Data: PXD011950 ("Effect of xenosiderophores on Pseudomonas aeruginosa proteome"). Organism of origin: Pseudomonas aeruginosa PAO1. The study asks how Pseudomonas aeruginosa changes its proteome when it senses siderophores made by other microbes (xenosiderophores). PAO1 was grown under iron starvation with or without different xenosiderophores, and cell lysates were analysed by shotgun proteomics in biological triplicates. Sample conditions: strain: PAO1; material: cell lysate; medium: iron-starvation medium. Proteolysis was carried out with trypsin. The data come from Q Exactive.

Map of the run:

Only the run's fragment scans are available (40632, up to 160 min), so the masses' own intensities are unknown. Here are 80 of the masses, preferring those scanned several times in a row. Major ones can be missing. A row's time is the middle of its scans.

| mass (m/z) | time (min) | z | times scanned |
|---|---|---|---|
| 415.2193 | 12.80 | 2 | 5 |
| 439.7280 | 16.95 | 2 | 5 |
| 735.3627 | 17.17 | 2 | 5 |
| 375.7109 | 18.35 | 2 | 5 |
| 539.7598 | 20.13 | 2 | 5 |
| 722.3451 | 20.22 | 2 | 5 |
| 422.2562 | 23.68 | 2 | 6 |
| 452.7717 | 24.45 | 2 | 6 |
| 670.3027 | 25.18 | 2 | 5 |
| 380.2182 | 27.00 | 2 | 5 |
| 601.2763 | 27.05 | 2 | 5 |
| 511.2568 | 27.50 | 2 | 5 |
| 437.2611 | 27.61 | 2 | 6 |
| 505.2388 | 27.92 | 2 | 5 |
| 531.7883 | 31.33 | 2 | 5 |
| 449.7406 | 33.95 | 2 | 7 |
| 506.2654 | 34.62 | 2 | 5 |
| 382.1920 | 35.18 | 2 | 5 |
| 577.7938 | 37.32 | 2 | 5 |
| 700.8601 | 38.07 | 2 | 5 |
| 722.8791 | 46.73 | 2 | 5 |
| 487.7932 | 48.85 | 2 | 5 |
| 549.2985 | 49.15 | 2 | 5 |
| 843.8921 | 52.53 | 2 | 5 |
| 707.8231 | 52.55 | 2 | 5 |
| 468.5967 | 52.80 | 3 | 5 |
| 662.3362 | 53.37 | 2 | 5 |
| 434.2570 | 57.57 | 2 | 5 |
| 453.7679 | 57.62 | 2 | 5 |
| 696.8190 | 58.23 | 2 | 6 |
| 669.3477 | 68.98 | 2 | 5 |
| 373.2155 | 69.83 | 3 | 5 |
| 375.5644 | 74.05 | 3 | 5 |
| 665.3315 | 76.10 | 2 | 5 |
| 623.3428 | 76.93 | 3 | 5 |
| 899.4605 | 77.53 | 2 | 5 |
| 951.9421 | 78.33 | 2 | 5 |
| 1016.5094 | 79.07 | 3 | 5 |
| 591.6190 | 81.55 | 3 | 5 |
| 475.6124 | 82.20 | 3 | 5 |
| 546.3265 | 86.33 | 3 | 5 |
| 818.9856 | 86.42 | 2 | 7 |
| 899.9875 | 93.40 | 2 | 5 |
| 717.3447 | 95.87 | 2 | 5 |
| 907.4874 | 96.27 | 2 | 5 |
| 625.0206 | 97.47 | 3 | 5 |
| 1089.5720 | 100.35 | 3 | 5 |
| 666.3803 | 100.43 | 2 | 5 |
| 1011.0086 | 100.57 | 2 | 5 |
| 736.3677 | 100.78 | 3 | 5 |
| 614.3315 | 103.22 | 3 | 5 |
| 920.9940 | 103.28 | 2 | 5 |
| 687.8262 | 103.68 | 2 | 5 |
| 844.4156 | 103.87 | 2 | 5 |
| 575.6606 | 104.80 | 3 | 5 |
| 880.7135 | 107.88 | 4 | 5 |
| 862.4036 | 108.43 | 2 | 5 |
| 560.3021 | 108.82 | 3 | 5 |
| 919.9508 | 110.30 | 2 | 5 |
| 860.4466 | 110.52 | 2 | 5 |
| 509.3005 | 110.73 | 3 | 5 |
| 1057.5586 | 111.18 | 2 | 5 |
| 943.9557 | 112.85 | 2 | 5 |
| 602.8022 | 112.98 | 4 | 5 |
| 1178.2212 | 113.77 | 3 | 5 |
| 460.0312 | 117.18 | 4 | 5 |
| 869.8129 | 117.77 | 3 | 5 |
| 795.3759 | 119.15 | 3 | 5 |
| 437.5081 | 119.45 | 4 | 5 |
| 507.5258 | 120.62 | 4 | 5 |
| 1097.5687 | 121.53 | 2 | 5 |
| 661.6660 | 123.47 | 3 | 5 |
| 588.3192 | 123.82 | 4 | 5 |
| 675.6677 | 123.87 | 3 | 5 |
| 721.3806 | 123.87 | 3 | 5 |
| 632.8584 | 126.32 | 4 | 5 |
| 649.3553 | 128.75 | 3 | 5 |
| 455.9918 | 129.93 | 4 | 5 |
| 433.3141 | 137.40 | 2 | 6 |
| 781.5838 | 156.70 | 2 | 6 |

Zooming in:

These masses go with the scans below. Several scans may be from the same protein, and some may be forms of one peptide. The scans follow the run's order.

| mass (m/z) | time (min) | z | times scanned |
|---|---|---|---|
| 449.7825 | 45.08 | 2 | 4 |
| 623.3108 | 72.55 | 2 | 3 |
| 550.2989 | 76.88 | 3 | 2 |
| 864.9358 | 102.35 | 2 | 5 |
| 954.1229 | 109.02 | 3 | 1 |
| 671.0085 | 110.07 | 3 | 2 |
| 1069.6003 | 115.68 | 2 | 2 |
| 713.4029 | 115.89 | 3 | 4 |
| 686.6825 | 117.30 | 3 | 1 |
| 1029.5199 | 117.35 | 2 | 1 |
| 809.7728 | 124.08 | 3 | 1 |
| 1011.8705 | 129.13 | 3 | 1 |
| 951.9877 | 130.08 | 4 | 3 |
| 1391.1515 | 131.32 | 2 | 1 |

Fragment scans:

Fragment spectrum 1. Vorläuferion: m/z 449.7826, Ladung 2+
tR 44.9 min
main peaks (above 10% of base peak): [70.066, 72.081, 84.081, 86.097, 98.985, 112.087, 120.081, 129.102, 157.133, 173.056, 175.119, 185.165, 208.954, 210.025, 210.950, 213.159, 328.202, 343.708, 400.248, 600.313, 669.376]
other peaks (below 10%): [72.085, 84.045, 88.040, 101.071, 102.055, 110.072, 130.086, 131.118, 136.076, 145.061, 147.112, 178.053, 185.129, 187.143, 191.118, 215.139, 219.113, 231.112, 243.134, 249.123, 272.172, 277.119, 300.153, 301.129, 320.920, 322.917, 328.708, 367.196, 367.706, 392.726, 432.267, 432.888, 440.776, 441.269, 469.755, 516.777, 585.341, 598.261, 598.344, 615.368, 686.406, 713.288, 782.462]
Annotated peaks: 86.10 imm(L/I); 185.17 a2; 72.08 imm(V); 157.13 LA-28 internal; 175.12 y1; 213.16 b2; 400.25 y7^2+; 669.38 y6-17; 112.09 imm(R-17); 343.71 y6^2+; 686.41 y6; 441.27 precursor-17^2+; 598.34 y5-17; 185.13 LA internal; 440.78 precursor-18^2+; 615.37 y5; 782.46 y7-17
Best hit: VLAGLNRR
Reliability: possible
Protein: Malonyl CoA-acyl carrier protein transacylase (fabD, G3XCZ6), if the peptide is right

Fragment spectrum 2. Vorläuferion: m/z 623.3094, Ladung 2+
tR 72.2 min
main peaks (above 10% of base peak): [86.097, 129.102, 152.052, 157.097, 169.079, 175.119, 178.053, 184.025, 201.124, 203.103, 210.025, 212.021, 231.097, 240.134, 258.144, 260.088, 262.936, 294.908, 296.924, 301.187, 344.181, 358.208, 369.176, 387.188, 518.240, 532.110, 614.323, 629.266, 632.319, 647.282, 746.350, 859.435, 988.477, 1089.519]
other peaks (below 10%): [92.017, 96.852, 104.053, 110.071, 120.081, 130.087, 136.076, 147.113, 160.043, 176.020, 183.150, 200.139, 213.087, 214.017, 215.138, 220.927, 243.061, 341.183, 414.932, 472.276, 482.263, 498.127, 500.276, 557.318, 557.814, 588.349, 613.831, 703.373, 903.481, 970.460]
Annotated peaks: 746.35 y7; 129.10 a2; 859.44 y8; 647.28 y6; 231.10 TE internal; 518.24 y5; 157.10 b2; 358.21 y4; 301.19 y3; 1089.52 y10; 203.10 TE-28 internal; 86.10 imm(L/I); 369.18 b4-18; 988.48 y9; 258.14 b3; 344.18 TEL internal; 240.13 b3-18; 201.12 VT internal; 629.27 y6-18; 387.19 b4; 213.09 TE-18 internal; 482.26 b5-18; 147.11 y1; 472.28 a5; 970.46 y9-18; 341.18 y4-17; 500.28 b5; 130.09 y1-17
Best hit: GVTELVEC(cam)GPGK
Reliability: confident
Protein: Malonyl CoA-acyl carrier protein transacylase (fabD, G3XCZ6)

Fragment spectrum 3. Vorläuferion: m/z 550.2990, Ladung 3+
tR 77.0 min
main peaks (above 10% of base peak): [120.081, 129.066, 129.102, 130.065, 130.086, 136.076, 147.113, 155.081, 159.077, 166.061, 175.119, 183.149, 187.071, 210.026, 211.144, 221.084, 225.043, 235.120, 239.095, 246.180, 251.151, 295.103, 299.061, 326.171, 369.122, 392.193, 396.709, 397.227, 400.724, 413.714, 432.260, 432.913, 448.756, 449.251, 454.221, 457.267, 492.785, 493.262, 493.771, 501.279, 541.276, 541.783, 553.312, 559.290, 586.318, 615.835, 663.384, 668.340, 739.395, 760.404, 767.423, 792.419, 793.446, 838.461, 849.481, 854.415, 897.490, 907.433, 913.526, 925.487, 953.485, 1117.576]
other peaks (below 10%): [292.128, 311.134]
Annotated peaks: none
Best hit: no reliable match

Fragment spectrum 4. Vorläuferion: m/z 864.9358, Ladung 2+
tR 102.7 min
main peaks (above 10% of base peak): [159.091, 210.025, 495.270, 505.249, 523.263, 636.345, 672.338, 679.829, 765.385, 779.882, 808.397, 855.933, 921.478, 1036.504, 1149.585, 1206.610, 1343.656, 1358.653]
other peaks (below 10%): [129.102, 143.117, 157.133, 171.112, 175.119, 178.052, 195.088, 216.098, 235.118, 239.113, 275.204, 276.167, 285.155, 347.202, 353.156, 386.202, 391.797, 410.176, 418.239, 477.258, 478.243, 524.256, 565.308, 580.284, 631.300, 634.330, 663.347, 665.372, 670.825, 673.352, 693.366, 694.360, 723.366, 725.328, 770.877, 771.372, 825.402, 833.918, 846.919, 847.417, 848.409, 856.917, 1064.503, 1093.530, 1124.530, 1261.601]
Annotated peaks: 1206.61 y12; 921.48 y9; 672.34 y13^2+; 1036.50 y10; 1343.66 y13; 495.27 a5; 1149.59 y11; 523.26 b5; 855.93 precursor-18^2+; 808.40 b8; 779.88 y15^2+; 765.39 y7; 636.35 y6; 505.25 b5-18; 580.28 b6; 693.37 b7; 386.20 b4; 347.20 y3; 175.12 y1; 143.12 a2; 195.09 HG internal; 285.16 b3; 418.24 y4; 665.37 a7; 565.31 y5; 239.11 TH internal; 771.37 y15-17^2+; 276.17 y2; 1093.53 b11; 410.18 NTHG internal; 353.16 NTH internal; 770.88 y15-18^2+; 171.11 b2; 216.10 NT internal
Best hit: GINTHGLDGVEAFAATR
Reliability: confident
Protein: Malonyl CoA-acyl carrier protein transacylase (fabD, G3XCZ6)

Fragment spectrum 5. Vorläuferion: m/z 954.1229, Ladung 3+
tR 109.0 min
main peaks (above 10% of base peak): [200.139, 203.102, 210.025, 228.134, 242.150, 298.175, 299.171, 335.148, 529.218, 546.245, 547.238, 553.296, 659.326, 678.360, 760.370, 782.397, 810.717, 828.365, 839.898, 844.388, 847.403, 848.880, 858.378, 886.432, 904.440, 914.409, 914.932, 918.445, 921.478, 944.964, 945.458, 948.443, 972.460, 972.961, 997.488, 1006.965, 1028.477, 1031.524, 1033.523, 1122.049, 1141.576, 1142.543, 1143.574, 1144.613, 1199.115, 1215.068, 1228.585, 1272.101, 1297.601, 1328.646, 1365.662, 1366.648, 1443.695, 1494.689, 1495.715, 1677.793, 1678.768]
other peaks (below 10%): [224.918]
Annotated peaks: none
Best hit: no peptide assigned
Part of the spectrum fits: TTLNGEGLQHEDGHSHLLASTIPNC(cam)R/3 at m/z 953.12, with 203.10 b2; 335.15 y2; 546.25 y4; 659.33 y5; 847.40 y7; 918.45 y8; 1031.52 y9; 1144.61 y10

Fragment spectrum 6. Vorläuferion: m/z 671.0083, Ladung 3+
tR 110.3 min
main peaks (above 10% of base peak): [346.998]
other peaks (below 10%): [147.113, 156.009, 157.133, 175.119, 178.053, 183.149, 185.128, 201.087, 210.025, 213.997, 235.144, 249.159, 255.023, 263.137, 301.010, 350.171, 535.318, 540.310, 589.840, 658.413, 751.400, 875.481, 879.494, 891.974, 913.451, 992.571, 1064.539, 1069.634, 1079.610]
Annotated peaks: none
Best hit: no peptide assigned

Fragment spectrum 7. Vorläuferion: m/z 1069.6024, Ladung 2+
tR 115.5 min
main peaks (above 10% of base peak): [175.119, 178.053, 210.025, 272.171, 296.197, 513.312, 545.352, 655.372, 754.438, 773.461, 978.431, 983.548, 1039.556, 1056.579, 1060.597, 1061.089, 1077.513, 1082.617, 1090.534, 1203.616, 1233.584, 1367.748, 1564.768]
Annotated peaks: 773.46 y6; 545.35 y4; 1061.09 precursor-17^2+; 1060.60 precursor-18^2+; 175.12 y1; 1056.58 y9; 1082.62 b11; 983.55 b10; 1039.56 y9-17; 754.44 b7; 655.37 b6; 296.20 b3-18
Best hit: ISLVQNVSAAVPADLDTLRR
Reliability: probable
Protein: Malonyl CoA-acyl carrier protein transacylase (fabD, G3XCZ6)

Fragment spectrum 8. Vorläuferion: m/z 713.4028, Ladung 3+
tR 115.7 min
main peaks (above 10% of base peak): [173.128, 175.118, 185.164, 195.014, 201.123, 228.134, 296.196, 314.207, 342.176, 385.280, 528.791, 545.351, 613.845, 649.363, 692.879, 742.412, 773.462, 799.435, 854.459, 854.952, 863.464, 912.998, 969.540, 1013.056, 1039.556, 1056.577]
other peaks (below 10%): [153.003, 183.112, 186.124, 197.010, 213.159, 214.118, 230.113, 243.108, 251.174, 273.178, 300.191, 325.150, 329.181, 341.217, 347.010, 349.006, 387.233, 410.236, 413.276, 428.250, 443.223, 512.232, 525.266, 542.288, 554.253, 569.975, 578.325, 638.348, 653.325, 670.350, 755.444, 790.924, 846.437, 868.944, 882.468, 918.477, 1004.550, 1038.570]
The same neutral mass as scan 7, at another charge and at about the same time. Shared peaks include scan 7's y1, y4, y6 and y9.
Annotated peaks: 692.88 y13^2+; 863.46 y16^2+; 296.20 b3-18; 799.44 y15^2+; 854.95 y16-17^2+; 913.00 y17^2+; 742.41 y14^2+; 201.12 b2; 528.79 y9^2+; 773.46 y6; 1056.58 y9; 545.35 y4; 314.21 b3; 1039.56 y9-17; 1013.06 y19^2+; 649.36 y12^2+; 173.13 a2; 613.85 y11^2+; 969.54 y18^2+; 175.12 y1; 185.16 LV-28 internal; 342.18 VQN internal; 385.28 a4; 854.46 y16-18^2+; 228.13 VQ internal; 230.11 SAA internal; 300.19 SLV internal; 183.11 b2-18; 387.23 y6^2+; 413.28 b4; 329.18 VSAA internal; 243.11 QN internal; 790.92 y15-17^2+; 428.25 SLVQ internal; 578.33 y10^2+; 512.23 PADLD internal; 213.16 LV internal; 1038.57 y9-18; 755.44 y6-18; 341.22 LVQ internal; 638.35 b6-17; 1004.55 y19-17^2+; 273.18 y4^2+; 186.12 NV-28 internal; 214.12 NV internal
Best hit: ISLVQNVSAAVPADLDTLRR
Reliability: confident
Protein: Malonyl CoA-acyl carrier protein transacylase (fabD, G3XCZ6)

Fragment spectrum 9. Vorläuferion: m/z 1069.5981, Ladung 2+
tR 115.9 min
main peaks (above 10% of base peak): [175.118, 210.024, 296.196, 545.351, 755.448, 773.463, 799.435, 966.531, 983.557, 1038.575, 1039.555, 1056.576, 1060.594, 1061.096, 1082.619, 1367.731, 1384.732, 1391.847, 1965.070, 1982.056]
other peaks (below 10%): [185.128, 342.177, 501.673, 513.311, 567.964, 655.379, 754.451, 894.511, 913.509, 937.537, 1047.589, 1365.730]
The same neutral mass as scan 8, at another charge and at about the same time. Recurring here: that scan's y1, y4, y6, y9 and y15^2+.
Annotated peaks: 773.46 y6; 545.35 y4; 1061.10 precursor-17^2+; 175.12 y1; 1082.62 b11; 1039.56 y9-17; 1367.73 y13-17; 1060.59 precursor-18^2+; 1056.58 y9; 983.56 b10; 755.45 y6-18; 1384.73 y13; 799.44 y15^2+; 296.20 b3-18; 1038.58 y9-18; 966.53 b10-17; 754.45 b7; 655.38 b6; 342.18 VQN internal; 1365.73 b14; 894.51 b9-18
Best hit: ISLVQNVSAAVPADLDTLRR
Reliability: probable
Protein: Malonyl CoA-acyl carrier protein transacylase (fabD, G3XCZ6)

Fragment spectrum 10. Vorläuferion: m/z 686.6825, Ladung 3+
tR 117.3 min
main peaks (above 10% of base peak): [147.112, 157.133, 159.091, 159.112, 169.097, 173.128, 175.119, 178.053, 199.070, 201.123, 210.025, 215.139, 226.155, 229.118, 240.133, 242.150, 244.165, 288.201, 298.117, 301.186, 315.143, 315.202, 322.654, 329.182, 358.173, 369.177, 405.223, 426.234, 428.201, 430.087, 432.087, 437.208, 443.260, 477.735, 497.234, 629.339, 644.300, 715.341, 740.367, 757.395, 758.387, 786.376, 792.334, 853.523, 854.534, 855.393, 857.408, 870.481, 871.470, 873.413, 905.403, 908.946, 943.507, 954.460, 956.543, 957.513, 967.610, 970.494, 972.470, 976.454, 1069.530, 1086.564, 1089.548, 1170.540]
Annotated peaks: 244.17 y2; 957.51 y8; 315.20 y3; 1086.56 y9; 629.34 y5; 855.39 b9-18; 644.30 b6; 757.40 y6; 786.38 b8; 497.23 b5; 715.34 b7; 873.41 b9; 159.09 imm(W); 443.26 y4; 740.37 y6-17; 369.18 b4; 147.11 y1; 169.10 b2; 240.13 b3; 870.48 y7; 329.18 SLQ internal; 315.14 QW internal; 201.12 SL internal; 226.16 y2-18; 1170.54 b12-18; 426.23 y4-17; 972.47 b10; 173.13 SL-28 internal; 229.12 VE internal; 954.46 b10-18; 1069.53 y9-17; 242.15 LQ internal
Best hit: PAAEQFAASVESLQWQAPK
Reliability: confident
Protein: Malonyl CoA-acyl carrier protein transacylase (fabD, G3XCZ6)

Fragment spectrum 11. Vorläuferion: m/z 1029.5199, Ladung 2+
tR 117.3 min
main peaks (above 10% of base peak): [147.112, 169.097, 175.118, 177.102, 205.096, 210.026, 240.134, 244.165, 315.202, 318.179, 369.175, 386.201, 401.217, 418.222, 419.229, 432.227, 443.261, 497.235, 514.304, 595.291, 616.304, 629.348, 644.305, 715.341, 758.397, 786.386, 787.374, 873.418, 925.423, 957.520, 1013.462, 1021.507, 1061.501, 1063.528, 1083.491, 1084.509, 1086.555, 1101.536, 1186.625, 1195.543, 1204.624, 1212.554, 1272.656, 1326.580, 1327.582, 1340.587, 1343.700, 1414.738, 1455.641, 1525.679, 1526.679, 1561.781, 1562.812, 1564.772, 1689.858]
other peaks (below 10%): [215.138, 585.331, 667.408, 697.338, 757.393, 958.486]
Same neutral mass as scan 10, in a different charge state and at about the same time. Recurring here: scan 10's y1, y2, y3, y4, y5, y6, y8 and y9.
Annotated peaks: 244.17 y2; 1343.70 y12; 1272.66 y11; 1086.56 y9; 369.18 b4; 1561.78 y14; 1414.74 y13; 240.13 b3; 497.24 b5; 629.35 y5; 169.10 b2; 644.31 b6; 315.20 y3; 715.34 b7; 786.39 b8; 957.52 y8; 443.26 y4; 1084.51 b11-17; 1101.54 b11; 616.30 a6; 1083.49 b11-18; 147.11 y1; 873.42 b9; 1689.86 y15; 697.34 b7-18; 757.39 y6
Best hit: PAAEQFAASVESLQWQAPK
Reliability: confident
Protein: Malonyl CoA-acyl carrier protein transacylase (fabD, G3XCZ6)

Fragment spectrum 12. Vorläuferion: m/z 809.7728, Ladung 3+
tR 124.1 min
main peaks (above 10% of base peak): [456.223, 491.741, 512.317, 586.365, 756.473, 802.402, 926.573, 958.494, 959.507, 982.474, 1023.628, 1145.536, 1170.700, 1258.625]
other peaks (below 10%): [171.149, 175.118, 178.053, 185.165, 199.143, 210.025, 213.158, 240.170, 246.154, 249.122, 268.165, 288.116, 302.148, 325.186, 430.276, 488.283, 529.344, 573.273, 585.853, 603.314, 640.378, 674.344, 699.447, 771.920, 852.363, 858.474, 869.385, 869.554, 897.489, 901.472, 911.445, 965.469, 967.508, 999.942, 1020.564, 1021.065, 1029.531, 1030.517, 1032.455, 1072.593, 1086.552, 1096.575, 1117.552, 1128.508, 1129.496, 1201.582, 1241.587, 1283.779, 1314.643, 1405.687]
Annotated peaks: none
Best hit: no confident match

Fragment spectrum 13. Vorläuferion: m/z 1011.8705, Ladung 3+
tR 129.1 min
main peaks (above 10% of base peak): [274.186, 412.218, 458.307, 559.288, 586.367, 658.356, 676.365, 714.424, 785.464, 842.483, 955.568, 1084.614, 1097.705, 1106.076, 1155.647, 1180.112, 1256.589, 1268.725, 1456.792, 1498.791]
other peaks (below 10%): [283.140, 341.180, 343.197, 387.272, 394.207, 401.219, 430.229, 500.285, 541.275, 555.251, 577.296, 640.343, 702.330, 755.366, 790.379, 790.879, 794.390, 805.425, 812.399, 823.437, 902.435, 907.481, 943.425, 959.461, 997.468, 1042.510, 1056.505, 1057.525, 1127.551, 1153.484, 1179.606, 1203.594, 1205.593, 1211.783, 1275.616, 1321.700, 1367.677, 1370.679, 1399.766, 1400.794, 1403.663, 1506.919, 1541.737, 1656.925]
Annotated peaks: 842.48 y8; 1155.65 y11; 955.57 y9; 1084.61 y10; 785.46 y7; 1106.08 y22^2+; 1456.79 y14; 559.29 b6-18; 676.37 b7; 1180.11 y23^2+ iso1; 1268.73 y12; 714.42 y6; 586.37 y5; 458.31 y4; 274.19 y2; 658.36 b7-18; 412.22 b5-18; 387.27 y3; 577.30 b6; 1179.61 y23^2+; 430.23 b5; 823.44 b8; 401.22 VFPG internal; 555.25 PGQGSQ internal; 1656.93 y16; 805.43 b8-18; 283.14 PGQ internal; 341.18 b4-18; 1399.77 y13; 343.20 ASLA internal
Best hit: SASLAFVFPGQGSQSLGMLAELGAQQALVR
Reliability: confident
Protein: Malonyl CoA-acyl carrier protein transacylase (fabD, G3XCZ6)

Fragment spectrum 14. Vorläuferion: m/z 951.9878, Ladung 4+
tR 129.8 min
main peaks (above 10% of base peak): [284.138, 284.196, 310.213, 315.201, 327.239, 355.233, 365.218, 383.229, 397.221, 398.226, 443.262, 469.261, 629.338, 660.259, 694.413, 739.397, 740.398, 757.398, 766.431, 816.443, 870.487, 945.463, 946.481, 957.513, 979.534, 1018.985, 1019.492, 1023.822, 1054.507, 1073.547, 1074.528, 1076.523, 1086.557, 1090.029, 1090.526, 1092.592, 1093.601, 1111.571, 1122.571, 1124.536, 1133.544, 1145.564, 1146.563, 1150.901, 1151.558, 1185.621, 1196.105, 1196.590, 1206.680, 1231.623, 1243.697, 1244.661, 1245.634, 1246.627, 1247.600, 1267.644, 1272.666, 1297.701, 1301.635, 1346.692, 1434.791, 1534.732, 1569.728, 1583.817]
Relative to scan 10, the neutral mass is about 1746.90 Da heavier. The peaks in common include scan 10's y3, y4, y5, y6, y7, y8 and y9.
Annotated peaks: 1086.56 y9; 957.51 y8; 355.23 b4; 315.20 y3; 629.34 y5; 757.40 y6; 1272.67 y11; 327.24 a4; 1150.90 y31^3+; 1534.73 y27^2+; 945.46 y17^2+; 1185.62 y10; 284.20 VAL internal; 310.21 LPV internal; 443.26 y4; 383.23 PVSV internal; 870.49 y7; 1196.11 b22^2+; 1122.57 b21^2+; 1301.64 b25-18^2+; 1231.62 b23^2+
Best hit: AVALPVSVPSHC(cam)ELMRPAAEQFAASVESLQWQAPK
Reliability: probable
Protein: Malonyl CoA-acyl carrier protein transacylase (fabD, G3XCZ6)
Likely co-fragmented peptide: DLDKLLAQETGLPVIVAEEPLTC(cam)VAR/3 at m/z 950.85, with 816.44 y7; 1074.53 y9; 1145.56 y10; 1297.70 b12

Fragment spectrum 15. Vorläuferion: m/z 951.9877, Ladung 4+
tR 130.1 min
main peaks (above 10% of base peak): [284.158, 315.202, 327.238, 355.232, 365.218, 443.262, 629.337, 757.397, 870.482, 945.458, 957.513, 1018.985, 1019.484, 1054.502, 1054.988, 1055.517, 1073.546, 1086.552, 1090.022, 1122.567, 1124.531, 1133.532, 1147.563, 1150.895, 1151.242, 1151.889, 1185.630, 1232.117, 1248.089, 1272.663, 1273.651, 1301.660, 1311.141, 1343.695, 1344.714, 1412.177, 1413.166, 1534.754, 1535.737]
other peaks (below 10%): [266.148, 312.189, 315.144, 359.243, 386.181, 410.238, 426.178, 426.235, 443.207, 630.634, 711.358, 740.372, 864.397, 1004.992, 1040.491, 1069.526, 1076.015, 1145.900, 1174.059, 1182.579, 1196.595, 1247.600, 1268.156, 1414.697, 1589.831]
The same precursor as scan 14 and at about the same time. Recurring here: scan 14's y7, y8, y9, y10, y11, y17^2+, y27^2+ and y31^3+.
Annotated peaks: 1086.55 y9; 957.51 y8; 315.20 y3; 355.23 b4; 629.34 y5; 327.24 a4; 1272.66 y11; 757.40 y6; 1534.75 y27^2+; 443.26 y4; 870.48 y7; 945.46 y17^2+; 1185.63 y10; 1122.57 b21^2+; 1150.90 y31^3+; 1343.70 y12; 284.16 PVS internal; 1301.66 b25-18^2+; 315.14 QW internal; 266.15 PVS-18 internal; 1069.53 y9-17; 386.18 WQA internal; 740.37 y6-17; 426.24 y4-17
Best hit: AVALPVSVPSHC(cam)ELMRPAAEQFAASVESLQWQAPK
Reliability: probable
Protein: Malonyl CoA-acyl carrier protein transacylase (fabD, G3XCZ6)

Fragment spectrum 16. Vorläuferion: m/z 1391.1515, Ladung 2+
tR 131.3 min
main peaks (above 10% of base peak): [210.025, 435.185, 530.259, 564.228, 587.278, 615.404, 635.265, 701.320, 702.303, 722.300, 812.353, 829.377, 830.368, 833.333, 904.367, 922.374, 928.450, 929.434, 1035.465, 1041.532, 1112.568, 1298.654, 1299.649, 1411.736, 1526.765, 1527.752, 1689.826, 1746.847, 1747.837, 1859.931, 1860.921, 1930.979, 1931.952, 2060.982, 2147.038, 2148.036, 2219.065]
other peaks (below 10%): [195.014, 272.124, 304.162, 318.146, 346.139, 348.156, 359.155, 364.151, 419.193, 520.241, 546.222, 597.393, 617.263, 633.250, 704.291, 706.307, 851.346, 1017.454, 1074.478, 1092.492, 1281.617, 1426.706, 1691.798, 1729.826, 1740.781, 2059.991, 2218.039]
Annotated peaks: 1747.84 y15 iso1; 1746.85 y15; 587.28 y5; 829.38 y7; 1112.57 y10; 928.45 y8; 1860.92 y16 iso1; 1041.53 y9; 1859.93 y16; 1299.65 y11 iso1; 1298.65 y11; 2148.04 y19 iso1; 701.32 y6; 922.37 b9; 1526.77 y13; 1411.74 y12; 1930.98 y17; 1689.83 y14; 635.27 b6; 564.23 b5; 904.37 b9-18; 2147.04 y19; 2060.98 y18 iso1; 530.26 y4; 812.35 y7-17; 435.19 b4; 833.33 b8-18; 1035.47 b10; 722.30 b7; 346.14 b3-18; 704.29 b7-18; 1729.83 y15-17; 1017.45 b10-18; 617.26 b6-18; 304.16 y2; 1074.48 b11-18; 851.35 b8; 1740.78 b16; 364.15 b3; 2059.99 y18; 348.16 FAE internal; 1092.49 b11; 546.22 b5-18; 359.16 AEAS internal; 419.19 FAEA internal; 1281.62 y11-17; 272.12 AEA internal
Best hit: DTFAEASEALGYDLWALVQNGPEER
Reliability: confident
Protein: Malonyl CoA-acyl carrier protein transacylase (fabD, G3XCZ6)

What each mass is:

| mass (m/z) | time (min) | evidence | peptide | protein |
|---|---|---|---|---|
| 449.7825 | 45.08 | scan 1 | VLAGLNRR (uncertain) | fabD, if the peptide is right |
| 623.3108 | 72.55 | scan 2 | GVTELVEC(cam)GPGK | fabD |
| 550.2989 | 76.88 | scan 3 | unassigned | - |
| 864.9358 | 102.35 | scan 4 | GINTHGLDGVEAFAATR | fabD |
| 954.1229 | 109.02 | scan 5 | unassigned | - |
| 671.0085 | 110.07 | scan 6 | unassigned | - |
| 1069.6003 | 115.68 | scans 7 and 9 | ISLVQNVSAAVPADLDTLRR | fabD |
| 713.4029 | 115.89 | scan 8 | ISLVQNVSAAVPADLDTLRR | fabD |
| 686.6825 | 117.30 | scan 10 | PAAEQFAASVESLQWQAPK | fabD |
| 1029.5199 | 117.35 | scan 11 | PAAEQFAASVESLQWQAPK | fabD |
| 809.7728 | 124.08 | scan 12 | unassigned | - |
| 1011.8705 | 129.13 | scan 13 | SASLAFVFPGQGSQSLGMLAELGAQQALVR | fabD |
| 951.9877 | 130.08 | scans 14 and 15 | AVALPVSVPSHC(cam)ELMRPAAEQFAASVESLQWQAPK | fabD |
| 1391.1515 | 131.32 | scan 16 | DTFAEASEALGYDLWALVQNGPEER | fabD |

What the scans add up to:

- Scans 2, 4, 7, 8, 9, 10, 11, 13, 14, 15 and 16: 7 peptides of Malonyl CoA-acyl carrier protein transacylase (fabD, G3XCZ6). These scans cover residues 2-56, 192-246, 269-280 and 292-308 of its 312 residues. Scan 1 may belong here too.